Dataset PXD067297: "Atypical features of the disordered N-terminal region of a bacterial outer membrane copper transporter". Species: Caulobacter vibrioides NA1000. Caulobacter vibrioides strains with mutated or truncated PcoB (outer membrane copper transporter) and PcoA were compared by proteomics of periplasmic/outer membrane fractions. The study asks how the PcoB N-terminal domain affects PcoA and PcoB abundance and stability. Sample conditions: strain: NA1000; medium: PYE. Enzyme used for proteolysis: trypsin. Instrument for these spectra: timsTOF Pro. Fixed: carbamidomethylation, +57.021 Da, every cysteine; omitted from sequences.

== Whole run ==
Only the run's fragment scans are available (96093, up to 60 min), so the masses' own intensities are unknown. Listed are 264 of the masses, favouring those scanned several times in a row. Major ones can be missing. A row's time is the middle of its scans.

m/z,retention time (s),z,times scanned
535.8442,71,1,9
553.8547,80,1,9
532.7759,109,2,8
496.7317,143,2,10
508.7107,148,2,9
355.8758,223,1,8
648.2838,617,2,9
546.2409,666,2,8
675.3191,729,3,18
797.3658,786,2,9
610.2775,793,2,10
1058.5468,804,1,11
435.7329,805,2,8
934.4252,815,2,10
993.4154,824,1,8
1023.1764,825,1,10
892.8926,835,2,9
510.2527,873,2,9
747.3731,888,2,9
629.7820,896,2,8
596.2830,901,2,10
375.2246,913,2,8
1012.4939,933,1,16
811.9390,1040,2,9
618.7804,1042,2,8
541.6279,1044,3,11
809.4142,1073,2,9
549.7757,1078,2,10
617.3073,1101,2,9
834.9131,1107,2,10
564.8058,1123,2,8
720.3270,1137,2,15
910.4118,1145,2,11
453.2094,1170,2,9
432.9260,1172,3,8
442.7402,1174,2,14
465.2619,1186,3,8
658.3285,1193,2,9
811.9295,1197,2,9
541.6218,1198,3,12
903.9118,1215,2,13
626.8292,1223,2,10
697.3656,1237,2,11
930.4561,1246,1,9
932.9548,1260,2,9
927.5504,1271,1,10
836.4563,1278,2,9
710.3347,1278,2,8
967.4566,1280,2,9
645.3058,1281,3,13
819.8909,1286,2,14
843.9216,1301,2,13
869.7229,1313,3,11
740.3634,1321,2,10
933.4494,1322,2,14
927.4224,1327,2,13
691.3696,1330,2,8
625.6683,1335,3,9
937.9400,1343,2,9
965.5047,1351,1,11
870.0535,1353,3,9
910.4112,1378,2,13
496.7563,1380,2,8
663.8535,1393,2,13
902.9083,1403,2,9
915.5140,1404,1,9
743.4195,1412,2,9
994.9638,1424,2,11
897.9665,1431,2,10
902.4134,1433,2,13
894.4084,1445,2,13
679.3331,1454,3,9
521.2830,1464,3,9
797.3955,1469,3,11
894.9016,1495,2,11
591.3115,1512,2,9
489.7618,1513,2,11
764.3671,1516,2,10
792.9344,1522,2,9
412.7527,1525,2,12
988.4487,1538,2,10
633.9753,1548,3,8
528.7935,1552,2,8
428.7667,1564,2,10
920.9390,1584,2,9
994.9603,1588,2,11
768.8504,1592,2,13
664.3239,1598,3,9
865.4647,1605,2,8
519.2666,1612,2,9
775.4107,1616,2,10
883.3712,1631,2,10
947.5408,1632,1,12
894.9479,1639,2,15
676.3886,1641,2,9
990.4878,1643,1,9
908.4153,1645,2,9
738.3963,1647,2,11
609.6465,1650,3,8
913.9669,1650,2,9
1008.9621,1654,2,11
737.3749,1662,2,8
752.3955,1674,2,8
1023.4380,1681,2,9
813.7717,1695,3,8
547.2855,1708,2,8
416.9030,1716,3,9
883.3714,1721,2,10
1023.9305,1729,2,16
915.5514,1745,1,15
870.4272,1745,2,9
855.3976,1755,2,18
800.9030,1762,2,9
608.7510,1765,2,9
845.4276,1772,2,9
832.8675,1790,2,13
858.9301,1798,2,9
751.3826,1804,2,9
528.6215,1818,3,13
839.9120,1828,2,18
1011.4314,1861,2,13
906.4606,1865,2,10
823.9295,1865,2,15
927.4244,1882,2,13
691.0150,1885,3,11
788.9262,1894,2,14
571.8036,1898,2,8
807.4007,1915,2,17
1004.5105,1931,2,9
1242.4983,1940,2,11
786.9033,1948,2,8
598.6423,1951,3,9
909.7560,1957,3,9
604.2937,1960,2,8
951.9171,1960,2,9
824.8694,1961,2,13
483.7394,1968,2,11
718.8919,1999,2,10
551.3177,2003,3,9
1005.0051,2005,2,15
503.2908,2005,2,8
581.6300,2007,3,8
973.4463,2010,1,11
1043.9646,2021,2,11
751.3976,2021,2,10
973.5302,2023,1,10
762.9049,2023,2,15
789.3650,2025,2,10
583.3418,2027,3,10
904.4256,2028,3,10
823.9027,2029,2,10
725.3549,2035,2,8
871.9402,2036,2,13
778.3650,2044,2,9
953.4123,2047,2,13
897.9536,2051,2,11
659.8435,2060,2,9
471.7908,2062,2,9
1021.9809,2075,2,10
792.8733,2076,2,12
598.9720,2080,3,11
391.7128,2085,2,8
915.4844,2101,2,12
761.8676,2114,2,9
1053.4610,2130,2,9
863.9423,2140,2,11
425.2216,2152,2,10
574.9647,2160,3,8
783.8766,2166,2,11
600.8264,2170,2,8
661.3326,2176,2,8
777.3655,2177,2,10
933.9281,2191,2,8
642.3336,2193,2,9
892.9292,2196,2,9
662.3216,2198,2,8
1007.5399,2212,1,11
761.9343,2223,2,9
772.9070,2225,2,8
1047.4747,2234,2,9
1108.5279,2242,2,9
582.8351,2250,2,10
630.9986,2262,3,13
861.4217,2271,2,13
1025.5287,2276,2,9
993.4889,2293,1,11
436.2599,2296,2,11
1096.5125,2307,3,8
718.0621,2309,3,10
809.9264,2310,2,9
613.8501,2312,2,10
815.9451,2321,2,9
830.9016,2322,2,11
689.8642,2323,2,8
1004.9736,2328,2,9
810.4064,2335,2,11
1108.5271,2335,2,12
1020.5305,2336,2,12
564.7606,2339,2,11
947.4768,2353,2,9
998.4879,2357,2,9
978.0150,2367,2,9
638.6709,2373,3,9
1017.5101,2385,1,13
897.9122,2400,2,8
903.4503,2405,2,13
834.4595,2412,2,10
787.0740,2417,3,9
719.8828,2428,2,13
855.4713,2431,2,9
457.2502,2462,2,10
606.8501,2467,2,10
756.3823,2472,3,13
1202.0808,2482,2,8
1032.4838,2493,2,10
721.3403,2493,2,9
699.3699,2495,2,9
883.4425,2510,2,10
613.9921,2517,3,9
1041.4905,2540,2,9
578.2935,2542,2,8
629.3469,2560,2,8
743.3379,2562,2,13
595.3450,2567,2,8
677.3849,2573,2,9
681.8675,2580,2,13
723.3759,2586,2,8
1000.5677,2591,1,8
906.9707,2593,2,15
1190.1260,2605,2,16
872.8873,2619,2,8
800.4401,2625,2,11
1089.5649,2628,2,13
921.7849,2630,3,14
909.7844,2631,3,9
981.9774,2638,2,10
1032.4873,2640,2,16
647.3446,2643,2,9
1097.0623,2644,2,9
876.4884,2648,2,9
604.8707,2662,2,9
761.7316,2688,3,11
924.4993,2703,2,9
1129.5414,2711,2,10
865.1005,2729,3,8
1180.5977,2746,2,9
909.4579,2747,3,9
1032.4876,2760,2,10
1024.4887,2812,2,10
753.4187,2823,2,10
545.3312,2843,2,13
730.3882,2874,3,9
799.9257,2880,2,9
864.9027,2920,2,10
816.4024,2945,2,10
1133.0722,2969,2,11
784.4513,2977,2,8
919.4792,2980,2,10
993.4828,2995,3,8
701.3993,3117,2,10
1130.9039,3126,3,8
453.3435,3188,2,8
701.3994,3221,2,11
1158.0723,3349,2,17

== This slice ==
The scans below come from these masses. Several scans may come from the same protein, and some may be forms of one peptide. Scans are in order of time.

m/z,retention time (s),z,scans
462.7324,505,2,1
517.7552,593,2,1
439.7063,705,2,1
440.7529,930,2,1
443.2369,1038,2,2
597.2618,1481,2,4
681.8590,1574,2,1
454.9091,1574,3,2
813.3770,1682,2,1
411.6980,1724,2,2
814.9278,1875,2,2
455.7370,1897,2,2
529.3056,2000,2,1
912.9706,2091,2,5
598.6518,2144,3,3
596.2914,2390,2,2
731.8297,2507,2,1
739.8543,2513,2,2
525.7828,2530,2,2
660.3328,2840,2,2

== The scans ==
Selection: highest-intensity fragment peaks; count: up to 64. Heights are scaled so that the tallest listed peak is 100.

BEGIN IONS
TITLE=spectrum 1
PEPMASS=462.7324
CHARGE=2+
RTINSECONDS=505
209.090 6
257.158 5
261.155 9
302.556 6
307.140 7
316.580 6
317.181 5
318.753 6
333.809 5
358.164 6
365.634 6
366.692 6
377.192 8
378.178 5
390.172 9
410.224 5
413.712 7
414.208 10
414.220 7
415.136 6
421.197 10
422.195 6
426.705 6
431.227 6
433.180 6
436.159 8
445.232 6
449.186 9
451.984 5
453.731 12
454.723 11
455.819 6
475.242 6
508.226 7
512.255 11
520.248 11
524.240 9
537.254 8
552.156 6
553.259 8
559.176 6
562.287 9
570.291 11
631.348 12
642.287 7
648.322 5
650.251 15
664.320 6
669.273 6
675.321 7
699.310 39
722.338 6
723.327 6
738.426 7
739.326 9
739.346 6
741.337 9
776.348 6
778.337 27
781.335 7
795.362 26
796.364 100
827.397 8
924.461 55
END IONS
Ion assignments: y2 +NK (261.155); y5 +MYS (642.287); y6 +G (699.310); y7 +P (796.364); b4 (414.220); b6 +YS (664.320); y7-NH3++ (390.172); precursor-H2O++ (453.731); precursor (924.461); internal PGMY (449.186)
Best match: KPGMYSNK (98%)
From: cytochrome-c oxidase (ccoN, A0A0H3C9F7)

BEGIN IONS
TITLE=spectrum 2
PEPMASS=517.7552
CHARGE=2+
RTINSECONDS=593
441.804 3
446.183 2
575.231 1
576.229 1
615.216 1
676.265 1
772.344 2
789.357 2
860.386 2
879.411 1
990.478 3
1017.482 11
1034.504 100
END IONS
Ion assignments: b3 +RCE (446.183); b4 +E (575.231); b5 +T (676.265); b6 +L (789.357); b7 +A (860.386); b6-NH3 (772.344); precursor (1034.504)
Best match: RCEETLAR (90%)
From: Uncharacterized protein (CCNA_02764, A0A0H3C9X9)

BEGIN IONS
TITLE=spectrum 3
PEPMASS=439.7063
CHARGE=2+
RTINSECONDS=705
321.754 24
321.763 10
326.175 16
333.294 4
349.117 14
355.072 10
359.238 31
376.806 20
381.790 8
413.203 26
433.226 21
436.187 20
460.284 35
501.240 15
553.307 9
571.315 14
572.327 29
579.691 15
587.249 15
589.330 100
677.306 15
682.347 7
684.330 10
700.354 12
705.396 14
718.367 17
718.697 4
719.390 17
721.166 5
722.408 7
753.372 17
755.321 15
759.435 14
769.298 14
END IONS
Ion assignments: y3 +LAR (359.238); y4 +T (460.284); y5 +E (589.330); y6 +E (718.367); y5-H2O (571.315); y6-H2O (700.354)
Best match: CEETLAR (99%)
From: Uncharacterized protein (CCNA_02764, A0A0H3C9X9)

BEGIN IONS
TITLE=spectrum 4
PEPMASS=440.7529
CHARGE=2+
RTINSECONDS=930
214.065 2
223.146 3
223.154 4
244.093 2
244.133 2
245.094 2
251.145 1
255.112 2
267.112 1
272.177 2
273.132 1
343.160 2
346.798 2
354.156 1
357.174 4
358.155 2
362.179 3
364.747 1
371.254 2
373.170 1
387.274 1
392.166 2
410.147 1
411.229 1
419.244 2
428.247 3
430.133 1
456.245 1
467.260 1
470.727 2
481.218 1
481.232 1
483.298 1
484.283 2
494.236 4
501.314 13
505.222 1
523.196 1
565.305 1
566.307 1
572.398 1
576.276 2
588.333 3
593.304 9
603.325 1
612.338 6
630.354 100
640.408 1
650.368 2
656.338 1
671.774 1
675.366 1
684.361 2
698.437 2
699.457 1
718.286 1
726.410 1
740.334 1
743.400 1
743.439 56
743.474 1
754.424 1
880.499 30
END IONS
Ion assignments: y3 +VIR (387.274); y4 +N (501.314); y5 +E (630.354); y6 +I (743.439); b4 (494.236); b5 +V (593.304); y4-NH3 (484.283); y5-H2O (612.338); y6-NH3 (726.410); b3-H2O (362.179); b5-NH3 (576.276); a2 (223.154); a5 (565.305); precursor (880.499); internal EN (244.093); internal ENV (343.160); internal IEN (357.174); internal IENV (456.245)
Best match: HIENVIR (99%)
From: cytochrome-c oxidase (ccoN, A0A0H3C9F7)

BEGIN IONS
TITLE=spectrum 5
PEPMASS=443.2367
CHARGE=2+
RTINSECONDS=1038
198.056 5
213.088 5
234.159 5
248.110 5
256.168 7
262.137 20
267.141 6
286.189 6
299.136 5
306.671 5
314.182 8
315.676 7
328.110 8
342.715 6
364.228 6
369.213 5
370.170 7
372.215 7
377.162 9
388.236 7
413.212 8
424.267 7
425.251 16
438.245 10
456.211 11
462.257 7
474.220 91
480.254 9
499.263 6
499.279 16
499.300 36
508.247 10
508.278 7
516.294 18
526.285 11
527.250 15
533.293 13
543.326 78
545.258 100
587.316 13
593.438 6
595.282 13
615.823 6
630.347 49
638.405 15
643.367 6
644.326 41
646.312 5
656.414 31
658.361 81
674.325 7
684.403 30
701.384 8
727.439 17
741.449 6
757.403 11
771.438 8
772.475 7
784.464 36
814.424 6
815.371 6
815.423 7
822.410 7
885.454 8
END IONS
Ion assignments: y2 +DK (262.137); y3 +D (377.162); y4 +P (474.220); y5 +A (545.258); y6 +V (644.326); y7 +L (757.403); y8 +G (814.424); y4-H2O (456.211); y5-H2O (527.250); internal PDD (328.110)
Best match: AGLVAPDDK (99%)
From: 3-isopropylmalate dehydratase large subunit (leuC, B8GY66)

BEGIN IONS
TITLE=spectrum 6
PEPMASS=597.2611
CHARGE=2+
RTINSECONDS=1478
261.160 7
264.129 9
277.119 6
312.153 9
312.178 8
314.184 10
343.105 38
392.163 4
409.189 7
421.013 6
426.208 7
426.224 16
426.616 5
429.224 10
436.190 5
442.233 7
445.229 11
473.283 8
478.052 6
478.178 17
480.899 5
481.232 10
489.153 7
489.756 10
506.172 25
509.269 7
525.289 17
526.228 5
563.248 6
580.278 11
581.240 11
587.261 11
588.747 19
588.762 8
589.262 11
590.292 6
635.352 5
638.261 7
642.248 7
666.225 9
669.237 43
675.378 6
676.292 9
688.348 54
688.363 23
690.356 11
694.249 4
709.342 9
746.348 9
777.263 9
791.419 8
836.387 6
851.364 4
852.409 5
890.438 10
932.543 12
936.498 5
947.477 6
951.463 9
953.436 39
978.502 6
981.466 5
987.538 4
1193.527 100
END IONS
Ion assignments: none made
Best match: unidentified

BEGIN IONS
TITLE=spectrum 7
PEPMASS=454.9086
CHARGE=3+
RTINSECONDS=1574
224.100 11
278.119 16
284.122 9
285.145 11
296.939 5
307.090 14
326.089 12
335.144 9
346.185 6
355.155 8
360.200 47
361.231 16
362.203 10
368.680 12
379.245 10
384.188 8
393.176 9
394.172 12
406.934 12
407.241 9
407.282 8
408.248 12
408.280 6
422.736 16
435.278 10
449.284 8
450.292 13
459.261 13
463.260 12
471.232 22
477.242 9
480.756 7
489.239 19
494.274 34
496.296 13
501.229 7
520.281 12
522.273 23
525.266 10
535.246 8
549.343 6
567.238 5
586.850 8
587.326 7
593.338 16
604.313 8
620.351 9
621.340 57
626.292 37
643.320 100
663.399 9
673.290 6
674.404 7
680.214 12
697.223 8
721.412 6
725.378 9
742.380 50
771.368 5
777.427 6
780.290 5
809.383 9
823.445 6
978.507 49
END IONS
Ion assignments: y3 +QGR (360.200); y4 +E (489.239); y6 +GP (643.320); y7 +V (742.380); y9 +HV (978.507); b5 (522.273); b6 +V (621.340); b8 +VG (777.427); y4-H2O (471.232); y6-NH3 (626.292); y8-H2O (823.445); y9-H2O++ (480.756); y11-NH3++ (587.326); b6-NH3 (604.313); a5 (494.274); a6 (593.338); internal GIVH (407.241); internal IVHV (449.284)
Best match: N[+0.9840]GIVHVVGPEQGR (90%)
From: 3-isopropylmalate dehydratase large subunit (leuC, B8GY66)

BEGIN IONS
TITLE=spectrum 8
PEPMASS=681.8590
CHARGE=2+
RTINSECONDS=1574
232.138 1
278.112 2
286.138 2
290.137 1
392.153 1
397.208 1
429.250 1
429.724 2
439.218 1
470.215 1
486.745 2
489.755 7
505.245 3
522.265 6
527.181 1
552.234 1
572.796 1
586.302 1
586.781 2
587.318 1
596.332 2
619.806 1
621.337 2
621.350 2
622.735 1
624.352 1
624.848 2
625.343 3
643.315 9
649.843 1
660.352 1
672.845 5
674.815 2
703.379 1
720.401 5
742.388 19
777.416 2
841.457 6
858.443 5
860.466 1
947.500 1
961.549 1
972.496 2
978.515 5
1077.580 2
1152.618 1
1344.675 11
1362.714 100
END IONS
The same neutral mass as scan 7, in a different charge state and at about the same time. The peaks in common include that scan's b5, b6, b8, y6, y7 and y9.
Ion assignments: y2 +GR (232.138); y5 +PEQ (586.302); y6 +G (643.315); y7 +V (742.388); y8 +V (841.457); y9 +H (978.515); y9++ (489.755); y10 +V (1077.580); y12++ +GI (624.352); b3 +N[+0.9840]GI (286.138); b5 +VH (522.265); b6 +V (621.337); b7 +V (720.401); b8 +G (777.416); y11-NH3++ (587.318); b5-NH3 (505.245); b7-NH3 (703.379); precursor-H2O++ (672.845); precursor (1362.714)
Best match: N[+0.9840]GIVHVVGPEQGR (75%); else something else (25%)
From: 3-isopropylmalate dehydratase large subunit (leuC, B8GY66), if the peptide is right

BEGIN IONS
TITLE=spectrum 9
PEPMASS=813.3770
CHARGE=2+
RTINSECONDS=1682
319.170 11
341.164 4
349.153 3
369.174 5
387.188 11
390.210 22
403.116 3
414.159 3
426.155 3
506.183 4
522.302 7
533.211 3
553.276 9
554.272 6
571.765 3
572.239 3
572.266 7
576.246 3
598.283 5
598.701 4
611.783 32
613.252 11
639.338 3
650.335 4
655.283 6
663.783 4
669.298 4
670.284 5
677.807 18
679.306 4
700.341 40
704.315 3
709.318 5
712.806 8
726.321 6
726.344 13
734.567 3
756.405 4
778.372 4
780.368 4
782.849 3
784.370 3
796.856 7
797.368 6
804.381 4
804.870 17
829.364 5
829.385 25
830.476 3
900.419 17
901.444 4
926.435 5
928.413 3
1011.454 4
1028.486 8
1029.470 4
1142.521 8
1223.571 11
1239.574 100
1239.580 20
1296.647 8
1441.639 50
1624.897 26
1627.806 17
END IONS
Ion assignments: y3 +SGR (319.170); y4 +A (390.210); y5 +Y (553.276); y6 +F (700.341); y7 +E (829.385); y8 +A (900.419); y9 +Q (1028.486); y10 +N (1142.521); y10++ (571.765); y11 +P (1239.574); y12++ +D (677.807); y13 +S (1441.639); b4 (387.188); b6 +PN (598.283); b7 +Q (726.344); b8 +A (797.368); b9 +E (926.435); y9-NH3 (1011.454); y11-NH3++ (611.783); y12-NH3++ (669.298); y13-NH3++ (712.806); b4-H2O (369.174); b7-NH3 (709.318); precursor-H2O++ (804.381); precursor-NH3++ (804.870); internal SDPN (414.159)
Best match: ALSDPNQAEFYASGR (99%)
From: NAD-dependent formate dehydrogenase alpha subunit (CCNA_01301, A0A0H3C930)

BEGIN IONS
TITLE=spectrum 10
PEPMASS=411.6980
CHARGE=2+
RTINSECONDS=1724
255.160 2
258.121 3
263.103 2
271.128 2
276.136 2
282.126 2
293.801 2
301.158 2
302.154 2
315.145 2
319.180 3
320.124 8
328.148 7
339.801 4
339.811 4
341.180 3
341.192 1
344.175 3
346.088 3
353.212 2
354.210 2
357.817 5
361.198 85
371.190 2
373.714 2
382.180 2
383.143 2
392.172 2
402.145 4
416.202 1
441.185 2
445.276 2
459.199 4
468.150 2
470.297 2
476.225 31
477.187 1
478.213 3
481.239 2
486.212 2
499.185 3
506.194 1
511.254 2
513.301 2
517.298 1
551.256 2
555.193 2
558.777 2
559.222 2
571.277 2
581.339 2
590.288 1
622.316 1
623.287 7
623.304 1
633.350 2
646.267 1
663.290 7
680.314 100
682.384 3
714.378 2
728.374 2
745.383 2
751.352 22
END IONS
Ion assignments: y2 +WR (361.198); y3 +D (476.225); y4 +F (623.287); y5 +G (680.314); y6 +A (751.352); y2-NH3 (344.175); y3-NH3 (459.199); y5-NH3 (663.290); internal FD (263.103); internal AGF (276.136); internal GFD (320.124)
Best match: AAGFDWR (99%)
From: 3-isopropylmalate dehydratase large subunit (leuC, B8GY66)

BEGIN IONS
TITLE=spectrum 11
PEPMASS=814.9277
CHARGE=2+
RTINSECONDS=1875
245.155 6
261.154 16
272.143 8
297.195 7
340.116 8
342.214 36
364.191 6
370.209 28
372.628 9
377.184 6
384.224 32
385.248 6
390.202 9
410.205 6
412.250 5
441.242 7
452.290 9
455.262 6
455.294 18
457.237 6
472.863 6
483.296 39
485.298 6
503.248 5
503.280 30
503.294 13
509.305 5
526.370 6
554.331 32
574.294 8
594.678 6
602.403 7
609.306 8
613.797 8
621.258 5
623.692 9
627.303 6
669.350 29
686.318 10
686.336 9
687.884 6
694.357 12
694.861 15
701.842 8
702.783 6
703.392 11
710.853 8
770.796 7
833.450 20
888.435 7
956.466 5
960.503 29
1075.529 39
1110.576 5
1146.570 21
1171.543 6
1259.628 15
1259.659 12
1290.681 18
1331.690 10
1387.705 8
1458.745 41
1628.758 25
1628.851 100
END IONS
Ion assignments: y3 +GGK (261.154); y4 +E (390.202); y5 +I (503.280); y7 +TV (703.392); y9 +QE (960.503); y10 +D (1075.529); y11 +A (1146.570); y12 +L (1259.659); y14 +GA (1387.705); y14++ (694.357); y15 +A (1458.745); b5 (370.209); b6 +L (483.296); b7 +A (554.331); b8 +D (669.350); a5 (342.214); precursor (1628.851); y14++ 13C (694.861)
Best match: AVAGALADQETVIEGGK (99%)
From: NAD-dependent formate dehydrogenase alpha subunit (CCNA_01301, A0A0H3C930)

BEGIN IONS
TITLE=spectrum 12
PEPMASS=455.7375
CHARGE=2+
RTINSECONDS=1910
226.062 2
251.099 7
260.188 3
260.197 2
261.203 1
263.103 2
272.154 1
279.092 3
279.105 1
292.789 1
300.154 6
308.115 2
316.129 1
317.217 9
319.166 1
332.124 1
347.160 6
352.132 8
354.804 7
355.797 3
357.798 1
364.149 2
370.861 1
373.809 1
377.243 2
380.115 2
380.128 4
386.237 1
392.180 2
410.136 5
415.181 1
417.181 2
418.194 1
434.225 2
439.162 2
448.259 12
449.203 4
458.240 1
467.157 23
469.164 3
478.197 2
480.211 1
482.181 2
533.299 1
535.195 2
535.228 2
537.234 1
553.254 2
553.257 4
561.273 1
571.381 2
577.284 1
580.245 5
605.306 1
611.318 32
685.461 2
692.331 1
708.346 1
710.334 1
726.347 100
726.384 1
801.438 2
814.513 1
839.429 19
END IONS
Ion assignments: y2 +LK (260.197); y3 +G (317.217); y4 +M (448.259); y5 +Y (611.318); y6 +D (726.347); y7 +L (839.429); b3 +ALD (300.154); internal YMG (352.132); internal LDY (392.180); internal DYM (410.136); internal DYMG (467.157)
Best match: ALDYMGLK (99%)
From: 3-isopropylmalate dehydratase large subunit (leuC, B8GY66)

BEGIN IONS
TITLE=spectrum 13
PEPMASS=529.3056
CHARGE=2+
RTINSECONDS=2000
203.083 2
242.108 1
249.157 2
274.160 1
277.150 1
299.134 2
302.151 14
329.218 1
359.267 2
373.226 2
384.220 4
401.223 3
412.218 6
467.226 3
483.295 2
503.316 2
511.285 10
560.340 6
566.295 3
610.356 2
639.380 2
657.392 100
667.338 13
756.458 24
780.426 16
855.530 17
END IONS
Ion assignments: y3 +LVK (359.267); y5 +SG (503.316); y6 +G (560.340); y7 +P (657.392); y8 +V (756.458); y9 +V (855.530); b2 +AM (203.083); b3 +V (302.151); b4 +V (401.223); y7-H2O (639.380); a3 (274.160); a4 (373.226); internal PGSG (299.134); internal PGSGL (412.218); internal PGSGLV (511.285)
Best match: AMVVPGSGLVK (99%)
From: 3-isopropylmalate dehydratase large subunit (leuC, B8GY66)
Probably co-isolated: YILTVYER (2+, m/z 528.79): y3 (467.226); y4 (566.295); y5 (667.338); y6 (780.426)

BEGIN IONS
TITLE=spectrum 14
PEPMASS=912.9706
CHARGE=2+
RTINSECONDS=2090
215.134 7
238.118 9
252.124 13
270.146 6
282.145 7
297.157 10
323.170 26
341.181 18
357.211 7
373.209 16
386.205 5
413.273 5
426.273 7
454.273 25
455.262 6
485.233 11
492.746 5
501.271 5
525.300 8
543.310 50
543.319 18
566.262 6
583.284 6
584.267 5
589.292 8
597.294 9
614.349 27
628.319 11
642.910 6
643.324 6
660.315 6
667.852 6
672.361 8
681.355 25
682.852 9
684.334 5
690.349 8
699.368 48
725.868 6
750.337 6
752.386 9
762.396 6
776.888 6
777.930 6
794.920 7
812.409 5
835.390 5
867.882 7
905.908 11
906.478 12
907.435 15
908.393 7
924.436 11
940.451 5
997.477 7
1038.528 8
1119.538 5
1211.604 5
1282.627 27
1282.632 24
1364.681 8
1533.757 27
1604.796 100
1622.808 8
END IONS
Ion assignments: y6 (543.310); y7 +A (614.349); b4 (373.209); b7 +PSA (628.319); b8 +A (699.368); b14 (1211.604); b15 +A (1282.627); b19 (1622.808); y4-H2O (357.211); y6-H2O (525.300); b8-H2O (681.355); b18-H2O (1533.757); b19-H2O (1604.796); internal PAT (270.146); internal APAT (341.181)
Best match: TIASPSAAPADASAAPATAIA (90%)
From: cytochrome-c oxidase (ccoN, A0A0H3C9F7)

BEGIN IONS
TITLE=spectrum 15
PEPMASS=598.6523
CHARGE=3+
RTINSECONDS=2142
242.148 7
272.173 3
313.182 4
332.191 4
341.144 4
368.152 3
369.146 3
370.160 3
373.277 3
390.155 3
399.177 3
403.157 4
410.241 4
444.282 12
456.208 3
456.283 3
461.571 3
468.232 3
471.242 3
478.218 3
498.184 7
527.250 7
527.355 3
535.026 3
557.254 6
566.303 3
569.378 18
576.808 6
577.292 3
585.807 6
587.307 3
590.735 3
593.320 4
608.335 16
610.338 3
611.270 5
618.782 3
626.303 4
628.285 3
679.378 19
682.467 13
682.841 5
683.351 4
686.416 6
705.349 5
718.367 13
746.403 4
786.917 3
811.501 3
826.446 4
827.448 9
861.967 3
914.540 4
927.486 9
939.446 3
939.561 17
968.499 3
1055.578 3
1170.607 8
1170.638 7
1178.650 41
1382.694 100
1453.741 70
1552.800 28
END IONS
Relative to scan 5, the neutral mass is about 908.48 Da heavier. Shifted by that mass: that scan's y2 to 1170.607 (y10 here), y4 to 1382.694 (y12 here), y5 to 1453.741 (y13 here), y6 to 1552.800 (y14 here).
Ion assignments: y3 +QGK (332.191); y5 +YI (608.335); y6 +A (679.378); y7 +F (826.446); y8 +T (927.486); y9 +K (1055.578); y10 +D (1170.607); y10++ (585.807); y12 +PD (1382.694); y13 +A (1453.741); y14 +V (1552.800); y16++ +GL (861.967); b3 +AGL (242.148); b10 (968.499); y10-H2O++ (576.808); y10-NH3++ (577.292); y12-H2O++ (682.841); y13-H2O++ (718.367); b15-H2O++ (786.917); internal PDDK (456.208); internal PDDKT (557.254)
Best match: AGLVAPDDKTFAYIQGK (99%)
From: 3-isopropylmalate dehydratase large subunit (leuC, B8GY66)

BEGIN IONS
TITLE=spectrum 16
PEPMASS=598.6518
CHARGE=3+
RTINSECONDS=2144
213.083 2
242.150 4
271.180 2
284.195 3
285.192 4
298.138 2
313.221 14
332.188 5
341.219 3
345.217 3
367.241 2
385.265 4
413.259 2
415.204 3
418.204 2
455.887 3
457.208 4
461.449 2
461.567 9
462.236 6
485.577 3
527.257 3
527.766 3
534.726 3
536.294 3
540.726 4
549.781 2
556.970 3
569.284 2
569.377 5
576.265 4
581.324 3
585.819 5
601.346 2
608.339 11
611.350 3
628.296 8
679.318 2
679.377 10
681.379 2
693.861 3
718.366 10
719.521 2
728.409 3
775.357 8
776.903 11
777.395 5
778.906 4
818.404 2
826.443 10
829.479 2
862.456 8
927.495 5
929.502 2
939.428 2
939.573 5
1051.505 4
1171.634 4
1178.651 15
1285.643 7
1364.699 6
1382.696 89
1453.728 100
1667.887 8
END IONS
The same precursor as scan 15 and at about the same time. The peaks in common include that scan's y3, y5, y6, y7, y8, y10++, y12 and y13.
Ion assignments: y3 +QGK (332.188); y5 +YI (608.339); y6 +A (679.377); y7 +F (826.443); y8 +T (927.495); y10++ +DK (585.819); y11 +D (1285.643); y12 +P (1382.696); y13 +A (1453.728); y14++ +V (776.903); b3 +AGL (242.150); b4 +V (341.219); y12-H2O (1364.699); y13-H2O++ (718.366); b11-NH3++ (549.781); a4 (313.221); internal LVA (284.195); internal YIQG (462.236)
Best match: AGLVAPDDKTFAYIQGK (99%)
From: 3-isopropylmalate dehydratase large subunit (leuC, B8GY66)

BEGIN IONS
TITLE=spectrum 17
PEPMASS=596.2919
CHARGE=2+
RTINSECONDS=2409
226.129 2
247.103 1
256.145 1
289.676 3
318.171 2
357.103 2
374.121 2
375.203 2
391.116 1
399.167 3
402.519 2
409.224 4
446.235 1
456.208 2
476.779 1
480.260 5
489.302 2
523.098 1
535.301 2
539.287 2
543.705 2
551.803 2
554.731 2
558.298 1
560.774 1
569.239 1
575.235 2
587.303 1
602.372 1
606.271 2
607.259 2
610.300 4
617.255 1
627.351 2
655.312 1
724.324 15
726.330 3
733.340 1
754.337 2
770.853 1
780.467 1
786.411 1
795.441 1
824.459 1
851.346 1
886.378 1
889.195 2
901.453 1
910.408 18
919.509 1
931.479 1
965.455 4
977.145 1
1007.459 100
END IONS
Ion assignments: y3 +FSR (409.224); y4 +A (480.260); y6 +DE (724.324); y7 +W (910.408); y8 +P (1007.459); y9++ +I (560.774); internal PWD (399.167)
Best match: AIPWDEAFSR (99%)
From: NAD-dependent formate dehydrogenase alpha subunit (CCNA_01301, A0A0H3C930)

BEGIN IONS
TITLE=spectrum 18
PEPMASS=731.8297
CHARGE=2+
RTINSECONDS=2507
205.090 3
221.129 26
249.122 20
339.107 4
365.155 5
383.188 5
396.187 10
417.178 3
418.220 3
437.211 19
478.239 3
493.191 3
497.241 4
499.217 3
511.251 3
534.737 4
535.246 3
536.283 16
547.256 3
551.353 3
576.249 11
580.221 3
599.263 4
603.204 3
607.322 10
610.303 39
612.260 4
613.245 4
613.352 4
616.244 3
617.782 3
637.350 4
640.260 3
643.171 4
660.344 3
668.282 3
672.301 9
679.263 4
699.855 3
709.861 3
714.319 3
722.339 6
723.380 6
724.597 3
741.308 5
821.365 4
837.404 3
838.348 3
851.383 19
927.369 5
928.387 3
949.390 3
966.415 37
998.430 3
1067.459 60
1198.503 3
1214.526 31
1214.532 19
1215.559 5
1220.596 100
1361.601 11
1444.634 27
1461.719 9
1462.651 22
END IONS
Ion assignments: y3 +FDR (437.211); y4 +V (536.283); y5 +A (607.322); y6 +D (722.339); y7 +E (851.383); y8 +D (966.415); y9 +T (1067.459); y10 +F (1214.532); y11 +F (1361.601); b2 +TF (249.122); b3 +F (396.187); b4 +T (497.241); b5 +D (612.260); b6 +E (741.308); b8 +DA (927.369); y8-NH3 (949.390); y10-NH3++ (599.263); y11-H2O++ (672.301); a2 (221.129); precursor (1462.651); internal FTDE (493.191)
Best match: TFFTDEDAVFDR (99%)
From: 3-isopropylmalate dehydratase large subunit (leuC, B8GY66)

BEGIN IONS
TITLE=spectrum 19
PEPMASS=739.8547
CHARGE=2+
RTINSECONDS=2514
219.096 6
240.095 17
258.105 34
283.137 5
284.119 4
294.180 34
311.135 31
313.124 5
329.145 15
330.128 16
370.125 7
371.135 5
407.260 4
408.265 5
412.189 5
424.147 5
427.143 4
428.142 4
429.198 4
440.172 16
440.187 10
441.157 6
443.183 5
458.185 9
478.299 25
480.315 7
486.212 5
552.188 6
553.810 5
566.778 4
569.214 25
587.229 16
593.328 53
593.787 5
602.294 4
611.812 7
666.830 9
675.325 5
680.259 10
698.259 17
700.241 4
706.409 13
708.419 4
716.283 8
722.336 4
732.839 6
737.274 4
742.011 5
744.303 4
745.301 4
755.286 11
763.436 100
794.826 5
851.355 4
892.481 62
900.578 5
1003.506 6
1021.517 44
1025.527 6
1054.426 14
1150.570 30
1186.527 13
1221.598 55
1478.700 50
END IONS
Ion assignments: y2 +FK (294.180); y3 +I (407.260); y4 +A (478.299); y5 +D (593.328); y6 +L (706.409); y7 +G (763.436); y8 +E (892.481); y9 +E (1021.517); y10 +E (1150.570); y11 +A (1221.598); y12++ +Q (675.325); b2 +EQ (258.105); b3 +A (329.145); b4 +E (458.185); b5 +E (587.229); b6 +E (716.283); y9-H2O (1003.506); y10-H2O++ (566.778); y11-H2O++ (602.294); y12-NH3++ (666.830); b2-H2O (240.095); b3-H2O (311.135); b4-H2O (440.172); b4-NH3 (441.157); b5-H2O (569.214); b6-H2O (698.259); b7-H2O (755.286); b10-H2O (1054.426); precursor (1478.700); internal AEE (330.128); internal EEGL (429.198)
Best match: EQAEEEGLDAIFK (99%)
From: 3-isopropylmalate dehydratase large subunit (leuC, B8GY66)

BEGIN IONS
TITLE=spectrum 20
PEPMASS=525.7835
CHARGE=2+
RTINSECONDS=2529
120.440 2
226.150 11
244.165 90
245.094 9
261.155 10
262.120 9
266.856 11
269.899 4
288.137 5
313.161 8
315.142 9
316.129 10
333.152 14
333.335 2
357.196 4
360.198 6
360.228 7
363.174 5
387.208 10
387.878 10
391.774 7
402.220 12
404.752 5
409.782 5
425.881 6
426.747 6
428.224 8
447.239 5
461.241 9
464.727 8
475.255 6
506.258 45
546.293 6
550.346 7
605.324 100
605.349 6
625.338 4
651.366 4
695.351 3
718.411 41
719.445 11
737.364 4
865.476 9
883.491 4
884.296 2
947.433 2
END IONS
Ion assignments: y2 +PK (244.165); y4 +FD (506.258); y5 +V (605.324); y6 +L (718.411); y7 +F (865.476); b3 +ANF (333.152); b3-H2O (315.142); b3-NH3 (316.129); b4-H2O (428.224); internal FLV (360.228); internal LVFD (475.255)
Best match: ANFLVFDPK (99%)
From: NAD-dependent formate dehydrogenase alpha subunit (CCNA_01301, A0A0H3C930)

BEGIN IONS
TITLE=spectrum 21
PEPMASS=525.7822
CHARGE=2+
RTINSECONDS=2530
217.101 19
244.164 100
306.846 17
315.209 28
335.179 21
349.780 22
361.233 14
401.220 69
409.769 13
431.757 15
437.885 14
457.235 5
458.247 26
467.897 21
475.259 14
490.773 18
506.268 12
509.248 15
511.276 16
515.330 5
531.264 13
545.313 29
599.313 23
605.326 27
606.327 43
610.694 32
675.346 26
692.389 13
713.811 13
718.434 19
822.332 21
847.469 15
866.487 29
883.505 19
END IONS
The same precursor as scan 20 and at about the same time. Recurring here: scan 20's y2, y4 and y5.
Ion assignments: y2 +PK (244.164); y4 +FD (506.268); y5 +V (605.326); b5 (545.313); b6 +F (692.389); y7-H2O (847.469); b6-NH3 (675.346); internal LVFD (475.259)
Best match: ANFLVFDPK (98%)
From: NAD-dependent formate dehydrogenase alpha subunit (CCNA_01301, A0A0H3C930)

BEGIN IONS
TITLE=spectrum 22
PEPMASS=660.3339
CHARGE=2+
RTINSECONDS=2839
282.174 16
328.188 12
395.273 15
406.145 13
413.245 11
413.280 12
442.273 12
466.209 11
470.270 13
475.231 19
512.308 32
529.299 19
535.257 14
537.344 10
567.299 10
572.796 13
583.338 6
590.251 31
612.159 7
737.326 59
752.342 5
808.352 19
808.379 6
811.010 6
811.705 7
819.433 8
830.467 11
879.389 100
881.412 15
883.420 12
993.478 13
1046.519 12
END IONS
Ion assignments: y5 (475.231); y6 +D (590.251); y7 +F (737.326); y8 +A (808.352); y9 +A (879.389); b3 +VDL (328.188); b5 +LA (512.308); b6 +A (583.338)
Best match: VDLLAAFDDGGAR (99%)
From: NAD-dependent formate dehydrogenase alpha subunit (CCNA_01301, A0A0H3C930)

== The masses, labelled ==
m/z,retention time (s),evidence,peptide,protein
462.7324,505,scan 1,KPGMYSNK,ccoN
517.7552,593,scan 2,RCEETLAR,Uncharacterized protein (A0A0H3C9X9)
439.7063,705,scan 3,CEETLAR,Uncharacterized protein (A0A0H3C9X9)
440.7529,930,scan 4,HIENVIR,ccoN
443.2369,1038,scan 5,AGLVAPDDK,leuC
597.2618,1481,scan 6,no label,-
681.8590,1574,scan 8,N[+0.9840]GIVHVVGPEQGR (uncertain),"leuC, if the peptide is right"
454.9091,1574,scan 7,N[+0.9840]GIVHVVGPEQGR,leuC
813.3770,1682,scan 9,ALSDPNQAEFYASGR,NAD-dependent formate dehydrogenase alpha subunit (A0A0H3C930)
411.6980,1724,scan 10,AAGFDWR,leuC
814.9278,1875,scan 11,AVAGALADQETVIEGGK,NAD-dependent formate dehydrogenase alpha subunit (A0A0H3C930)
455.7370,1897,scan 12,ALDYMGLK,leuC
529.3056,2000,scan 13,AMVVPGSGLVK,leuC
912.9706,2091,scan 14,TIASPSAAPADASAAPATAIA,ccoN
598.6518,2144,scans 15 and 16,AGLVAPDDKTFAYIQGK,leuC
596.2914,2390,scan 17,AIPWDEAFSR,NAD-dependent formate dehydrogenase alpha subunit (A0A0H3C930)
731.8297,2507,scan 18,TFFTDEDAVFDR,leuC
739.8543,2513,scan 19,EQAEEEGLDAIFK,leuC
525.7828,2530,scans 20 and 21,ANFLVFDPK,NAD-dependent formate dehydrogenase alpha subunit (A0A0H3C930)
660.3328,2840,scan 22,VDLLAAFDDGGAR,NAD-dependent formate dehydrogenase alpha subunit (A0A0H3C930)

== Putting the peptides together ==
- Scans 1, 4 and 14: 3 peptides of cytochrome-c oxidase (ccoN, A0A0H3C9F7). These scans cover residues 442-449, 501-507 and 528-548 of its 548 residues.
- Scans 2 and 3: 2 peptides of Uncharacterized protein (CCNA_02764, A0A0H3C9X9). These scans cover residues 70-77 of its 79 residues.
- Scans 5, 7, 10, 12, 13, 15, 16, 18 and 19: 8 peptides of 3-isopropylmalate dehydratase large subunit (leuC, B8GY66). These scans cover residues 108-120, 233-249, 267-278, 325-332 and 381-411 of its 479 residues. Scan 8 may belong here too.
- Scans 9, 11, 17, 20, 21 and 22: 5 peptides of NAD-dependent formate dehydrogenase alpha subunit (CCNA_01301, A0A0H3C930). These scans cover residues 24-40, 128-137, 144-158, 623-631 and 693-705 of its 762 residues.